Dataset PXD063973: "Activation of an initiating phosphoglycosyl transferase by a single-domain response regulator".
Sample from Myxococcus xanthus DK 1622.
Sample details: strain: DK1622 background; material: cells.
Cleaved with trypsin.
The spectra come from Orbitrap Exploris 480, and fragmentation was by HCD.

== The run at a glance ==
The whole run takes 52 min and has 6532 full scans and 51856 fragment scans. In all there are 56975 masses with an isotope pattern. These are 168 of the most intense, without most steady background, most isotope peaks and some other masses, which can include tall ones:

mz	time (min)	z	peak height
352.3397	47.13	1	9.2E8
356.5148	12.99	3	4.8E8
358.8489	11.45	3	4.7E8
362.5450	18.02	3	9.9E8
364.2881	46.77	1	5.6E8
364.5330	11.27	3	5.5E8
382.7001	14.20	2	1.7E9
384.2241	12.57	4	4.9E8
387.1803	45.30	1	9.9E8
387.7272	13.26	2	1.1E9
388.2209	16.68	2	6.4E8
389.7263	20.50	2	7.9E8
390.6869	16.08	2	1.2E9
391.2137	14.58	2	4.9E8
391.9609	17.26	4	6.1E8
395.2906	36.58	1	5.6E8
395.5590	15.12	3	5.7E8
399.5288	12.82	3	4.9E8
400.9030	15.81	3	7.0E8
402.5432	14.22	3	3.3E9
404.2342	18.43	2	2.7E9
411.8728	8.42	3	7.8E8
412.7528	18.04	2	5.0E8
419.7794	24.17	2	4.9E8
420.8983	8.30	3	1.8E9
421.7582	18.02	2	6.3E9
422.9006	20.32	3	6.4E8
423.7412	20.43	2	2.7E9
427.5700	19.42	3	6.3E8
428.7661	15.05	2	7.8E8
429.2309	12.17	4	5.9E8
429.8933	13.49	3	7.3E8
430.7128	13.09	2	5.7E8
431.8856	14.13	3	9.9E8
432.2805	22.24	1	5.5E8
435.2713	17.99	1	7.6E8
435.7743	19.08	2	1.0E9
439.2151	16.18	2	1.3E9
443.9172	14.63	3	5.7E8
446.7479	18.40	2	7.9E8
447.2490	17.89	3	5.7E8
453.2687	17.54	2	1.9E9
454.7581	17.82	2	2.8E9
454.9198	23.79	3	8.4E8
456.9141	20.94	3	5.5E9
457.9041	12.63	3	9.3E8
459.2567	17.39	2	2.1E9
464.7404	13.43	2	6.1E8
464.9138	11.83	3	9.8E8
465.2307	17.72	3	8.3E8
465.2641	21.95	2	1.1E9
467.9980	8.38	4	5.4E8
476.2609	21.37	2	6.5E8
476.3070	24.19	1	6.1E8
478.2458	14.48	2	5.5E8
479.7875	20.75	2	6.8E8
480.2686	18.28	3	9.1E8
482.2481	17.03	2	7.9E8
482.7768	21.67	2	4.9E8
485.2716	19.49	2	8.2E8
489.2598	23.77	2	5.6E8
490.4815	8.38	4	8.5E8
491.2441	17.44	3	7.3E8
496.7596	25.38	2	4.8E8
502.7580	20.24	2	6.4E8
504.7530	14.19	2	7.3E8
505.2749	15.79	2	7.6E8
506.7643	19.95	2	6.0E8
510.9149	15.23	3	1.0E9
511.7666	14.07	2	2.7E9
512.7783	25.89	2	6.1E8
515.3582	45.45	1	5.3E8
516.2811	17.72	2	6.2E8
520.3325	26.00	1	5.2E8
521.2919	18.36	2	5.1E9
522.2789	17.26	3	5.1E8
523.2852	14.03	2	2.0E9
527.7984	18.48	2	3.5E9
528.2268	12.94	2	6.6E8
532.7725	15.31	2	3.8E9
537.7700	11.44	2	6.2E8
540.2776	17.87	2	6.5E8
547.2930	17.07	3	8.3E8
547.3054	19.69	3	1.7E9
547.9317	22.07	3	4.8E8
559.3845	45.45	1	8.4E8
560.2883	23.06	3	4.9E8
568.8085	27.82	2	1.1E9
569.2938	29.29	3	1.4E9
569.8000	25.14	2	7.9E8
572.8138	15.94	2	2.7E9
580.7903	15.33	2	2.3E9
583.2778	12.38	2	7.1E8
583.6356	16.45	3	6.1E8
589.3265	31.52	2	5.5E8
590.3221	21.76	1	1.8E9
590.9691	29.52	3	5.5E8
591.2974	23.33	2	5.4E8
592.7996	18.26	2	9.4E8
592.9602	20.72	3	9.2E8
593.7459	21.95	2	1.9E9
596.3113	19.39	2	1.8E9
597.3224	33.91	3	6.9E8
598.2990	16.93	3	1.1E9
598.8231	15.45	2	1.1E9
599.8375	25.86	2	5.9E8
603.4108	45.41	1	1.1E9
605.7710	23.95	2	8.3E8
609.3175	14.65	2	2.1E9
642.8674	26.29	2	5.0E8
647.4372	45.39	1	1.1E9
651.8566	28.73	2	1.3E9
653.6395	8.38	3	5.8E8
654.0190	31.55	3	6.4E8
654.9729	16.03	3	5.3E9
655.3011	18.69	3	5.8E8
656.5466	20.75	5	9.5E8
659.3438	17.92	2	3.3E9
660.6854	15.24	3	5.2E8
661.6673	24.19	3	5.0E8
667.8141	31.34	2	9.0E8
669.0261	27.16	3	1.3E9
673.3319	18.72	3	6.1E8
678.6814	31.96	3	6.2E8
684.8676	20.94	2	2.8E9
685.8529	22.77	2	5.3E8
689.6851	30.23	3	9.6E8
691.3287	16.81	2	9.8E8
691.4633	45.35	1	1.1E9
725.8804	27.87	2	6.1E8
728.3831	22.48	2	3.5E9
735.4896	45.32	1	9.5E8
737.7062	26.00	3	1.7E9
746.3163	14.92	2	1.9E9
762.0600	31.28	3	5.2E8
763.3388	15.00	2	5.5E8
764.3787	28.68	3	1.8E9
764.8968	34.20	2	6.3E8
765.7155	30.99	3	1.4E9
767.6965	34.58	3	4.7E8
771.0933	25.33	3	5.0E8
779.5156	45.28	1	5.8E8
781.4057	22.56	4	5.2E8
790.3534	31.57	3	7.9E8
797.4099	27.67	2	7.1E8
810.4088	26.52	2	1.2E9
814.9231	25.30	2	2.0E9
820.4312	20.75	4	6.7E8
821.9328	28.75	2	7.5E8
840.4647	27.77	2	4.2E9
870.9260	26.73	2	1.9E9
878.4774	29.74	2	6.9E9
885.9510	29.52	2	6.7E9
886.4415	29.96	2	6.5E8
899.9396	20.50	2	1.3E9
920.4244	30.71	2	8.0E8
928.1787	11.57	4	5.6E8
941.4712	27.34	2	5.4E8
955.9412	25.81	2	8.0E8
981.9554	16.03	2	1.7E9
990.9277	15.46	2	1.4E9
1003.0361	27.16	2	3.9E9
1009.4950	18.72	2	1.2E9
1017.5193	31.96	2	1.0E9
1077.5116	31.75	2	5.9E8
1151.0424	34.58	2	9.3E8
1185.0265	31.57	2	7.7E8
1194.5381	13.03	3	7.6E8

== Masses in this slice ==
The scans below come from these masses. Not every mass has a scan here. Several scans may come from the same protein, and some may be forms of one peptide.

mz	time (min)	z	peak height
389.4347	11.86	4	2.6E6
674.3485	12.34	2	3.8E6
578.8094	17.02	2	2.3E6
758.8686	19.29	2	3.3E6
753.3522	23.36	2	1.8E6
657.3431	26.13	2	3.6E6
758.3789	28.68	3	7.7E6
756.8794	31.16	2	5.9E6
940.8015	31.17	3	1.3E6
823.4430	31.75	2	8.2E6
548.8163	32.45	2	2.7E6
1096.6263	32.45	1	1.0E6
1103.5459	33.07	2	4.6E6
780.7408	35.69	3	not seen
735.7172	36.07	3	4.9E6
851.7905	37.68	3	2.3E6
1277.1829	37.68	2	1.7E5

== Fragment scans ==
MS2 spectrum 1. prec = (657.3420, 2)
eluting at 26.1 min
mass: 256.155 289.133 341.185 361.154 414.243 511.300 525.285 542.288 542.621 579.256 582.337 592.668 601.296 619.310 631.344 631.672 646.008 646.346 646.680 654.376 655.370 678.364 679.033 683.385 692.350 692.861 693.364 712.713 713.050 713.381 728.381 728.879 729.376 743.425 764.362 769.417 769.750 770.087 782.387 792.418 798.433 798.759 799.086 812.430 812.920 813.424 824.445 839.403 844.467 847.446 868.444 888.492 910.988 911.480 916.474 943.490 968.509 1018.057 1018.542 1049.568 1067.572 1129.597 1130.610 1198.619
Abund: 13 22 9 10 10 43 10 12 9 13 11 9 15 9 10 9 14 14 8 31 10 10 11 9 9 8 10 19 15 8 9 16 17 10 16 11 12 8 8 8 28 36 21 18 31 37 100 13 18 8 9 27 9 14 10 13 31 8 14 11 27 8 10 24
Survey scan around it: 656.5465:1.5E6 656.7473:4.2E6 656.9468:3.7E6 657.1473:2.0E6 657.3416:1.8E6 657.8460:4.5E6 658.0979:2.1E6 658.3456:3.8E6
What each peak is:
  525.285 b11-H2O++
  1049.568 b11-H2O
  1067.572 b11
  1198.619 b12
Leading candidate: VKDPALAGDLSMP (prob. 60%); something else (prob. 40%)

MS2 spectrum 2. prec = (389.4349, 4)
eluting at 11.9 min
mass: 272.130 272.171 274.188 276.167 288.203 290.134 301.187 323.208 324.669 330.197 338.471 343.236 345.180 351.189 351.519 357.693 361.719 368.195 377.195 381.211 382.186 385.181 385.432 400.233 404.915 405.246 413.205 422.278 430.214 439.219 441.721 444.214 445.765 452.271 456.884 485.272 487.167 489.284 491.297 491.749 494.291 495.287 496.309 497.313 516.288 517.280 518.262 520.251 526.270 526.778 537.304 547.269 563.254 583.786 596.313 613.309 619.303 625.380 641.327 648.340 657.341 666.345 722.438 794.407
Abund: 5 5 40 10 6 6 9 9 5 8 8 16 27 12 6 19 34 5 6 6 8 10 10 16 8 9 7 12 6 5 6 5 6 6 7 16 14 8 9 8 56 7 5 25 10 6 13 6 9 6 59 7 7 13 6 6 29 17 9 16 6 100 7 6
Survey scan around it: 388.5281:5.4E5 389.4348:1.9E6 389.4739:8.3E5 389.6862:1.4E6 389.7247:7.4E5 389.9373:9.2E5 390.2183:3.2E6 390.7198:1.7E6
What each peak is:
  290.134 a2
  343.236 y3
  351.189 y9+++
  385.181 p-NH3++++
  385.432 p-NH3++++ isotope
  413.205 y11+++
  456.884 y12+++
  497.313 y5
  526.270 y9++
  583.786 y10++
  619.303 y11++
  657.341 y6
  794.407 y7
Leading candidate: WMADEKHC[Carbamidomethyl]PGPVK (prob. 99%)

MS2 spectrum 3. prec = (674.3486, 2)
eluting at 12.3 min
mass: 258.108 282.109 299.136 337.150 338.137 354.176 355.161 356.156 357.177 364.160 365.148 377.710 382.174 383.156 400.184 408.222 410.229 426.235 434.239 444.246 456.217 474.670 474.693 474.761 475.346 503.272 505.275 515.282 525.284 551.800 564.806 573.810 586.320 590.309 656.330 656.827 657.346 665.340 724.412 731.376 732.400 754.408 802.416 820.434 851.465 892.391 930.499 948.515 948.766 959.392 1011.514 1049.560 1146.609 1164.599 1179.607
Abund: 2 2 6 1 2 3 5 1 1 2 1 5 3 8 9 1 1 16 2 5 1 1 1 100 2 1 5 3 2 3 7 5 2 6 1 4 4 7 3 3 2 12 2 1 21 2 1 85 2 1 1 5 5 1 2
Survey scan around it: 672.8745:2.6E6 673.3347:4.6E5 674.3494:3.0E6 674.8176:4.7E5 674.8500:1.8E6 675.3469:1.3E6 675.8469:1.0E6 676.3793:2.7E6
What each peak is:
  282.109 b3-NH3
  299.136 b3
  377.710 y8++
  382.174 b4-H2O
  383.156 b4-NH3
  400.184 b4
  408.222 int PPAAA
  426.235 y9++
  434.239 int PPPAA
  444.246 y4
  474.761 y10++
  505.275 int PPPAAA
  515.282 y5
  525.284 y11++
  564.806 y12-H2O++
  573.810 y12++
  586.320 y6
  665.340 p-H2O++
  754.408 y8
  851.465 y9
  930.499 y10-H2O
  948.515 y10
  1049.560 y11
  1146.609 y12
Leading candidate: SNPTPPPAAAPEAK (prob. 99%)

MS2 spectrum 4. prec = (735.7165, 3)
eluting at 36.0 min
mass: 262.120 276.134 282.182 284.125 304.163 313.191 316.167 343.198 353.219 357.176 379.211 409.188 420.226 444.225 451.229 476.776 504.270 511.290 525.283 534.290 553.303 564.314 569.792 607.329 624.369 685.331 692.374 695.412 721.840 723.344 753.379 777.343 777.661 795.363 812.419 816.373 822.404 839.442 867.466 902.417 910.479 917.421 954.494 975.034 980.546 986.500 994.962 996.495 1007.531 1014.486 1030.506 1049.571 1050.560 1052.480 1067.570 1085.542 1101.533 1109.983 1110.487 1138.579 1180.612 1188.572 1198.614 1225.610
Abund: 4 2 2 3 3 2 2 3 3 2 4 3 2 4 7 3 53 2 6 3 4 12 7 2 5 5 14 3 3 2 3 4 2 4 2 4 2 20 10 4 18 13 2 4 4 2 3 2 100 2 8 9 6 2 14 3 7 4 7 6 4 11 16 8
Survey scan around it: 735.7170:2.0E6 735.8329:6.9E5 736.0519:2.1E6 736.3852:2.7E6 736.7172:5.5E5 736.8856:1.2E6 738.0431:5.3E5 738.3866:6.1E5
What each peak is:
  276.134 int FQ
  282.182 int PAL
  284.125 int DPA
  304.163 y2
  316.167 int PAF
  343.198 b3
  353.219 int PALA
  357.176 int LAGD
  420.226 y6++
  444.225 int PAFQ
  451.229 y3
  504.270 y8++
  511.290 b5
  525.283 b11-H2O++
  534.290 b11++
  564.314 y4
  569.792 y9++
  624.369 b6
  692.374 y5
  695.412 b7
  812.419 b16-H2O++
  822.404 y6-NH3
  839.442 y6
  867.466 b9
  910.479 y7
  980.546 b10
  1007.531 y8
  1049.571 b11-H2O
  1050.560 b11-NH3
  1067.570 b11
  1138.579 y9
  1180.612 b12-H2O
  1198.614 b12
  1225.610 y10
Leading candidate: VKDPALAGDLSMPAFQIFER (prob. 99%)
Looks chimeric with: GFGFIAQDDGGADVFC[Carbamidomethyl]HHTAIQTDGFR [z=4] - b3 262.120, y3 379.211, b4 409.188, y6 723.344

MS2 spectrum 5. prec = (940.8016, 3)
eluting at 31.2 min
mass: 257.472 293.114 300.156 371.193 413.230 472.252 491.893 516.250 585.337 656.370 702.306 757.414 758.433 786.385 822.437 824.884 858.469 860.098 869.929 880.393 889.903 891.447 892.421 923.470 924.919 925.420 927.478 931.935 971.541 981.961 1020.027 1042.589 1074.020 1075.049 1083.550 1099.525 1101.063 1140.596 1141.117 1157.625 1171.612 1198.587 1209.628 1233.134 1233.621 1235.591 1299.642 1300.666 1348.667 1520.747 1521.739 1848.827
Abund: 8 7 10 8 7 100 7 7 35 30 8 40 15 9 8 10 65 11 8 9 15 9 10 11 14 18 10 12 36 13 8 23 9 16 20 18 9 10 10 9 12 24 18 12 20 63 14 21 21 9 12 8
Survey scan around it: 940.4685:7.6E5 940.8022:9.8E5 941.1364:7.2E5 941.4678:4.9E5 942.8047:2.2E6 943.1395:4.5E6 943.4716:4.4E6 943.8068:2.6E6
What each peak is:
  293.114 int YE
  300.156 int GLE
  472.252 y4
  585.337 y5
  656.370 y6
  757.414 y7
  824.884 b16++
  858.469 y8
  880.393 b17-H2O++
  924.919 b18++
  925.420 b18++ isotope
  971.541 y9
  1042.589 y10
  1074.020 b21-NH3++
  1099.525 b11
  1171.612 y11
  1198.587 b12
  1299.642 b13
  1300.666 y12
  1520.747 y14
  1521.739 y14 isotope
  1848.827 b18
Leading candidate: TAMPGRADGLEVTGYEEALTTAIPEAR isolated at M+1 (prob. 90%)

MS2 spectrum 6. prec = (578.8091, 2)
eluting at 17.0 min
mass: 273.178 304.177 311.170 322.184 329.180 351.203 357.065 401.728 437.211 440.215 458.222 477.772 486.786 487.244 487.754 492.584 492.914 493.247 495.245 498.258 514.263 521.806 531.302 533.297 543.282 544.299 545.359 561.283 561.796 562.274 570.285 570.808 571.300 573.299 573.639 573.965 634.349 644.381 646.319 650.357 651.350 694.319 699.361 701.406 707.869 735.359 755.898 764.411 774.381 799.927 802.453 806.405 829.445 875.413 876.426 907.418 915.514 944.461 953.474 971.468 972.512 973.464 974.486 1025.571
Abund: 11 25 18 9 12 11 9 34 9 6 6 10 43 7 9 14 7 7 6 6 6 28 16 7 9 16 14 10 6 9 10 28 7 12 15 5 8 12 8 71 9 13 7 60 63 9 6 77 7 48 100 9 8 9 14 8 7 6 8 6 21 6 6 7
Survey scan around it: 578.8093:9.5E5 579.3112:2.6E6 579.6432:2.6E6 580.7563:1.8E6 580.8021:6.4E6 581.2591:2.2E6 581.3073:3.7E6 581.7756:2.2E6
What each peak is:
  351.203 y3
  493.247 b5
  543.282 y10++
  570.285 p-NH3++
  735.359 b7
  806.405 b8
  953.474 b9
Leading candidate: ALGNHELAFGK (prob. 35%); something else (prob. 65%)

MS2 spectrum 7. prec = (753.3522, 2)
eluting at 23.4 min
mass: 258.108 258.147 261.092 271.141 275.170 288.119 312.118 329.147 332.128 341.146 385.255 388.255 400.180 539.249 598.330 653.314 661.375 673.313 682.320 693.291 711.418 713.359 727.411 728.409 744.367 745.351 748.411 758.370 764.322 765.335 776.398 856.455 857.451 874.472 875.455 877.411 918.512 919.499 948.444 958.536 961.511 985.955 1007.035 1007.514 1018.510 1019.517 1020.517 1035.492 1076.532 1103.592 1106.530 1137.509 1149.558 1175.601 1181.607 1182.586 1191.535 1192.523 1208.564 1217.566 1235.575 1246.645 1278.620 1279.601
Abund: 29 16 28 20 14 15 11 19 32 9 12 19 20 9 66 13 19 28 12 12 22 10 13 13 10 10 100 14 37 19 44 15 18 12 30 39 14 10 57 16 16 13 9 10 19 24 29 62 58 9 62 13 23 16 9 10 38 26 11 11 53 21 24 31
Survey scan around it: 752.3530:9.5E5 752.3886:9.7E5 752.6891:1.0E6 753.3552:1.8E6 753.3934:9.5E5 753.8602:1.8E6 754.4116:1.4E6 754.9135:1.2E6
What each peak is:
  258.147 y2-NH3
  271.141 b3
  275.170 y2
  329.147 int AQE
  388.255 y3
  400.180 b4
  661.375 y5
  673.313 y11-H2O++
  682.320 y11++
  758.370 y6-H2O
  776.398 y6
  857.451 y7-H2O
  875.455 y7
  1035.492 y8
  1106.530 y9
  1217.566 y10-H2O
  1235.575 y10
Leading candidate: AAQEAC[Carbamidomethyl]VDSWLQK (prob. 90%)

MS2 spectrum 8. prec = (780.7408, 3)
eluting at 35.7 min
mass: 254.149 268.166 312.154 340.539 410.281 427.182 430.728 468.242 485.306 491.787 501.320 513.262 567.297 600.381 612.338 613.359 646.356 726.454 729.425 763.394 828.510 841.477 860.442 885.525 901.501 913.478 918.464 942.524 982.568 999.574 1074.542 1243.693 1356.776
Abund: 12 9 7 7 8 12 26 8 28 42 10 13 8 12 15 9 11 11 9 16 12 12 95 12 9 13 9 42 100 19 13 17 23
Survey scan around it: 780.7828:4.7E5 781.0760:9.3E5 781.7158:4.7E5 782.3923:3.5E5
What each peak is:
  268.166 int PAV
  485.306 y5
  513.262 b6
  612.338 b7
  613.359 y6
  726.454 y7
  841.477 y8
  942.524 y9
Leading candidate: AGADVVVVLADEC[Carbamidomethyl]VTDLQPAVAK (prob. 90%)

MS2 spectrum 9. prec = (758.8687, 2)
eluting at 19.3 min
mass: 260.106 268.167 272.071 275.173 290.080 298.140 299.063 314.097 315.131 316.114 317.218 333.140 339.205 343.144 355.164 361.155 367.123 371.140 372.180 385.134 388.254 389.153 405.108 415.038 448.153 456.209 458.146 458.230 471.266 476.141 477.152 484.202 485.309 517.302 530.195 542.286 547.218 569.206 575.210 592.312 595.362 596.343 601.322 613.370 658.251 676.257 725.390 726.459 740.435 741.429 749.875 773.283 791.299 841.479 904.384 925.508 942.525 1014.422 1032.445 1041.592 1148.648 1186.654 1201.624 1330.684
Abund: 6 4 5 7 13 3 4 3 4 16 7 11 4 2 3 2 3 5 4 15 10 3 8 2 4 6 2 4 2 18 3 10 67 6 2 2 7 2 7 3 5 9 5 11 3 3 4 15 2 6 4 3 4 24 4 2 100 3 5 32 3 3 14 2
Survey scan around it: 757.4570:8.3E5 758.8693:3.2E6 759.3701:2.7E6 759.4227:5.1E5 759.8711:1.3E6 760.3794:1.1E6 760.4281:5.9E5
Against scan 8, the neutral mass is about 823.48 Da lighter. The peaks in common include that scan's y5, y6, y7, y8 and y9.
What each peak is:
  260.106 int C[Carbamidomethyl]V
  268.167 int PAV
  272.071 int EC[Carbamidomethyl]-H2O
  290.080 int EC[Carbamidomethyl]
  316.114 b3
  317.218 y3
  339.205 int LQP
  343.144 int C[Carbamidomethyl]VT-H2O
  361.155 int C[Carbamidomethyl]VT
  388.254 y4
  405.108 int DEC[Carbamidomethyl]
  448.153 a4
  476.141 b4
  485.309 y5
  547.218 a5
  575.210 b5
  592.312 y11-H2O++
  596.343 y6-NH3
  601.322 y11++
  613.370 y6
  658.251 b6-H2O
  676.257 b6
  726.459 y7
  749.875 p-H2O++
  773.283 b7-H2O
  791.299 b7
  841.479 y8
  904.384 b8
  925.508 y9-NH3
  942.525 y9
  1014.422 b9-H2O
  1032.445 b9
  1041.592 y10
  1201.624 y11
  1330.684 y12
Leading candidate: ADEC[Carbamidomethyl]VTDLQPAVAK (prob. 99%)

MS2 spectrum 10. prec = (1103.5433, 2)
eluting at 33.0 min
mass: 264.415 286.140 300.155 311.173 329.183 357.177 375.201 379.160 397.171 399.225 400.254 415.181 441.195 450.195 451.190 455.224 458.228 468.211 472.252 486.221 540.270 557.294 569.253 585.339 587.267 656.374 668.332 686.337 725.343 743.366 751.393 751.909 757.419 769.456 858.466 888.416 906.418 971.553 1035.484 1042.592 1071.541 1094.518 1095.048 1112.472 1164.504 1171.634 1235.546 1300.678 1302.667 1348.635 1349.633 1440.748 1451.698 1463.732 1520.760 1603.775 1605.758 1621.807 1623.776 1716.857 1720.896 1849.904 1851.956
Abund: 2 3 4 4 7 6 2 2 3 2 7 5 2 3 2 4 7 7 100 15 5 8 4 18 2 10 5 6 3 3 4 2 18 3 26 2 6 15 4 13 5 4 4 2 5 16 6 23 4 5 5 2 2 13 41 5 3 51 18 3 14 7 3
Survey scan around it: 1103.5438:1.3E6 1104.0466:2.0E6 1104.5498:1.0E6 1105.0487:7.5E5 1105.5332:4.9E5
What each peak is:
  286.140 int DGL
  300.155 int GLE
  329.183 a4
  357.177 b4
  375.201 y3
  399.225 int GLEV
  415.181 int DGLE
  455.224 y4-NH3
  458.228 a5
  468.211 b5-H2O
  472.252 y4
  486.221 b5
  585.339 y5
  656.374 y6
  668.332 b7-H2O
  686.337 b7
  725.343 b8-H2O
  743.366 b8
  757.419 y7
  858.466 y8
  888.416 b9-H2O
  906.418 b9
  971.553 y9
  1042.592 y10
  1095.048 p-NH3++
  1164.504 b11
  1171.634 y11
  1235.546 b12
  1300.678 y12
  1348.635 b13
  1349.633 b13 isotope
  1463.732 y13
  1520.760 y14
  1621.807 y15
  1720.896 y16
  1849.904 y17
Leading candidate: ADGLEVTGYEEALTTAIPEAR (prob. 99%)

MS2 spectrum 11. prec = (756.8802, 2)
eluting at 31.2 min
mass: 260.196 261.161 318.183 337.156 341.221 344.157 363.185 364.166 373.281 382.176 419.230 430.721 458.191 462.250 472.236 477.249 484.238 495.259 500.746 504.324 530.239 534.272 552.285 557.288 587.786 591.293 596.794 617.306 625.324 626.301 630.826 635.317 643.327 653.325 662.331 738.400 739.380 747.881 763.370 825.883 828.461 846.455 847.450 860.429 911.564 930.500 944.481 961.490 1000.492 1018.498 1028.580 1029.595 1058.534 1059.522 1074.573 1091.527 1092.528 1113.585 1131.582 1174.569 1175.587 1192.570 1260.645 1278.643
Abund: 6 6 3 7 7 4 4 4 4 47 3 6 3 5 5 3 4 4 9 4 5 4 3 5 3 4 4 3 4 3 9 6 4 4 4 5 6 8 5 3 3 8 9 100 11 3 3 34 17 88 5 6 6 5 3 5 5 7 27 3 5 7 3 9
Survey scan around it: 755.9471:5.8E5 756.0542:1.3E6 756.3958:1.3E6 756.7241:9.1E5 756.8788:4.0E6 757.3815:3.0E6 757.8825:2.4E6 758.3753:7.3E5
What each peak is:
  261.161 int FL
  318.183 int FLG
  363.185 y3
  364.166 b3-H2O
  382.176 b3
  419.230 int FLGT
  430.721 y8++
  462.250 y4
  472.236 y9-H2O++
  477.249 b4-H2O
  495.259 b4
  500.746 y10-H2O++
  534.272 b5-H2O
  552.285 b5
  557.288 y11-H2O++
  591.293 y5
  630.826 y12-H2O++
  635.317 b6-H2O
  653.325 b6
  662.331 y6
  747.881 p-H2O++
  763.370 y7
  860.429 y8
  961.490 y9
  1000.492 y10-H2O
  1018.498 y10
  1113.585 y11-H2O
  1131.582 y11
  1260.645 y12-H2O
  1278.643 y12
Leading candidate: SFFLGTPTAEVMGR (prob. 99%)

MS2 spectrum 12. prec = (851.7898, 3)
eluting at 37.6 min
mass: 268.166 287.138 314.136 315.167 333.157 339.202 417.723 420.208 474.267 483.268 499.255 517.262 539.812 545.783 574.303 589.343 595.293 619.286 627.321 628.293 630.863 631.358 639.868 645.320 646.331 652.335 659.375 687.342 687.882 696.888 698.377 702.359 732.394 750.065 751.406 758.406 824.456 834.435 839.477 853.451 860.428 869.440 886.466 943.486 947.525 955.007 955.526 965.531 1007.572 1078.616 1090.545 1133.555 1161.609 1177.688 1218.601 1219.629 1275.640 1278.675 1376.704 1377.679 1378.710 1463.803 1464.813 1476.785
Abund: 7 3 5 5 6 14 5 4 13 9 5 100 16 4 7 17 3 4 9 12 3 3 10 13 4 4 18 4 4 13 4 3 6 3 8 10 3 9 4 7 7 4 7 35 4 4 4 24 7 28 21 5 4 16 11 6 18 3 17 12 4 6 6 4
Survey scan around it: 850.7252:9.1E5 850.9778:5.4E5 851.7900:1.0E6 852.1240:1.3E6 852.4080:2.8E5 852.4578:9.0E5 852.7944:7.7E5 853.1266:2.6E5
What each peak is:
  268.166 b3
  287.138 int TGGA
  314.136 int PSE
  315.167 y3-H2O
  333.157 int FGQ
  339.202 b4
  420.208 y4
  499.255 y5-H2O
  517.262 y5
  545.783 y10++
  627.321 y6-H2O
  628.293 y6-NH3
  645.320 y6
  652.335 b7
  751.406 b8
  758.406 y7
  834.435 b9-H2O
  869.440 y8-NH3
  886.466 y8
  943.486 y9
  947.525 b10-H2O
  965.531 b10
  1078.616 b11
  1090.545 y10
  1161.609 y11
  1177.688 b12
  1218.601 y12
  1275.640 y13
  1376.704 y14
  1463.803 b16
  1464.813 b16 isotope
Leading candidate: APVAPSEVTLLVTGGAFGQLQPSEGK (prob. 99%)

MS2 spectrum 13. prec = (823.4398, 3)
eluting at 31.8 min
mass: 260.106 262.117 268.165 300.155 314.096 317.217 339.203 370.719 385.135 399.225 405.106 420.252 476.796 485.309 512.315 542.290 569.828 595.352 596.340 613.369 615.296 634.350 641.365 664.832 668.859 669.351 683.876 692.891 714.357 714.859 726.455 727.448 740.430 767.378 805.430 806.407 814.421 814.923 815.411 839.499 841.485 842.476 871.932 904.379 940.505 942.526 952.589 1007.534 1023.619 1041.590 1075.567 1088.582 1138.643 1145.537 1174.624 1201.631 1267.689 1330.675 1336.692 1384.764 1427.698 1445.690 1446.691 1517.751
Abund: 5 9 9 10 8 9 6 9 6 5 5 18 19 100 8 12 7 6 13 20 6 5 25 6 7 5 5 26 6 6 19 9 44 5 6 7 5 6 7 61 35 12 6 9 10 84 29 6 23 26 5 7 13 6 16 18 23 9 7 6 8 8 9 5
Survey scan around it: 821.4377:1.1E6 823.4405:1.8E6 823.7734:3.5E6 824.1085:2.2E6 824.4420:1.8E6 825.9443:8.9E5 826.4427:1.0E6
Compared with scan 8, this peptide measures about 128.10 Da heavier. Shared peaks include that scan's y5, y6, y7, y8 and y9. Moved by the same mass: that scan's b6 to 641.365 (b7 here), b7 to 740.430 (b8 here).
What each peak is:
  260.106 int C[Carbamidomethyl]V
  268.165 int PAV
  300.155 int LAD
  317.217 y3
  339.203 int LQP
  370.719 b8++
  399.225 int VLAD
  405.106 int DEC[Carbamidomethyl]
  420.252 b9++
  476.796 b10++
  485.309 y5
  512.315 b11++
  542.290 b6
  569.828 b12++
  596.340 y6-NH3
  613.369 y6
  634.350 b13++
  641.365 b7
  714.357 b14++
  714.859 b14++ isotope
  726.455 y7
  740.430 b8
  805.430 b16-H2O++
  806.407 y15-H2O++
  814.421 b16++
  814.923 b16++ isotope
  815.411 y15++
  839.499 b9
  841.485 y8
  871.932 b17++
  942.526 y9
  952.589 b10
  1023.619 b11
  1041.590 y10
  1138.643 b12
  1201.631 y11
  1267.689 b13
  1330.675 y12
  1427.698 b14
  1445.690 y13
  1446.691 y13 isotope
Leading candidate: KAGADVVVVLADEC[Carbamidomethyl]VTDLQPAVAK (prob. 99%)

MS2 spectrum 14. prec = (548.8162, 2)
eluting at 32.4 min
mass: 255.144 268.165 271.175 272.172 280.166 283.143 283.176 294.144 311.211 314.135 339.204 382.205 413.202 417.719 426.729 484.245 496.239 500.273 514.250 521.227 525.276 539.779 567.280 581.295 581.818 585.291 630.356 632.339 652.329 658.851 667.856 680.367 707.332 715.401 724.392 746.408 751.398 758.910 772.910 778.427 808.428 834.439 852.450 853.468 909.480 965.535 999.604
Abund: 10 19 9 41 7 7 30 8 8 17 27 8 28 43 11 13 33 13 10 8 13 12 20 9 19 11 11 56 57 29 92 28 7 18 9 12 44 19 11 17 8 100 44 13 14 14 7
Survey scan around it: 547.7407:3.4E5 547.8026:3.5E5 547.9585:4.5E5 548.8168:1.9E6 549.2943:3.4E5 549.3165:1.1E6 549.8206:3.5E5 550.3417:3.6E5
Against scan 12, this peptide measures about 1456.73 Da lighter. The peaks in common include that scan's b3, b4, b7, b8 and b10.
What each peak is:
  268.165 b3
  314.135 int PSE
  339.204 b4
  413.202 int PSEV
  514.250 int PSEVT
  581.295 int PVAPSE
  652.329 b7
  751.398 b8
  834.439 b9-H2O
  852.450 b9
  965.535 b10
Leading candidate: APVAPSEVTLL (prob. 98%)

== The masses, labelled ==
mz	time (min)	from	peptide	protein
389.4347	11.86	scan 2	WMADEKHC[Carbamidomethyl]PGPVK	5'-nucleotidase family protein (Q1D9I3)
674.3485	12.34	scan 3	SNPTPPPAAAPEAK	5'-nucleotidase family protein (Q1D9I3)
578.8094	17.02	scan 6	ALGNHELAFGK (only a guess)	5'-nucleotidase family protein (Q1D9I3), if the peptide is right
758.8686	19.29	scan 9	ADEC[Carbamidomethyl]VTDLQPAVAK	5'-nucleotidase family protein (Q1D9I3)
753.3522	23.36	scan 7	AAQEAC[Carbamidomethyl]VDSWLQK	Uncharacterized protein (Q1D525)
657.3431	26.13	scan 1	VKDPALAGDLSMP (uncertain)	5'-nucleotidase family protein (Q1D9I3), if the peptide is right
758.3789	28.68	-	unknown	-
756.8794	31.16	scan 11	SFFLGTPTAEVMGR	5'-nucleotidase family protein (Q1D9I3)
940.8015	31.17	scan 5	TAMPGRADGLEVTGYEEALTTAIPEAR isolated at M+1	5'-nucleotidase family protein (Q1D9I3)
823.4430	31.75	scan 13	KAGADVVVVLADEC[Carbamidomethyl]VTDLQPAVAK	5'-nucleotidase family protein (Q1D9I3)
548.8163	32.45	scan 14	APVAPSEVTLL	5'-nucleotidase family protein (Q1D9I3)
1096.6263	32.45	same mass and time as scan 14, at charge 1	APVAPSEVTLL	5'-nucleotidase family protein (Q1D9I3)
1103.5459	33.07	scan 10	ADGLEVTGYEEALTTAIPEAR	5'-nucleotidase family protein (Q1D9I3)
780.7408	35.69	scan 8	AGADVVVVLADEC[Carbamidomethyl]VTDLQPAVAK	5'-nucleotidase family protein (Q1D9I3)
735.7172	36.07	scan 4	VKDPALAGDLSMPAFQIFER	5'-nucleotidase family protein (Q1D9I3)
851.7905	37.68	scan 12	APVAPSEVTLLVTGGAFGQLQPSEGK	5'-nucleotidase family protein (Q1D9I3)
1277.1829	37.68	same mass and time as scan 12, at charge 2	APVAPSEVTLLVTGGAFGQLQPSEGK	5'-nucleotidase family protein (Q1D9I3)

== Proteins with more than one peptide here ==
- Scans 2, 3, 4, 5, 8, 9, 10, 11, 12, 13 and 14: 11 peptides of 5'-nucleotidase family protein (MXAN_2470, Q1D9I3). These scans cover residues 32-71, 81-93, 120-133, 171-190 and 208-258 of its 513 residues. Scans 1 and 6 may belong here too.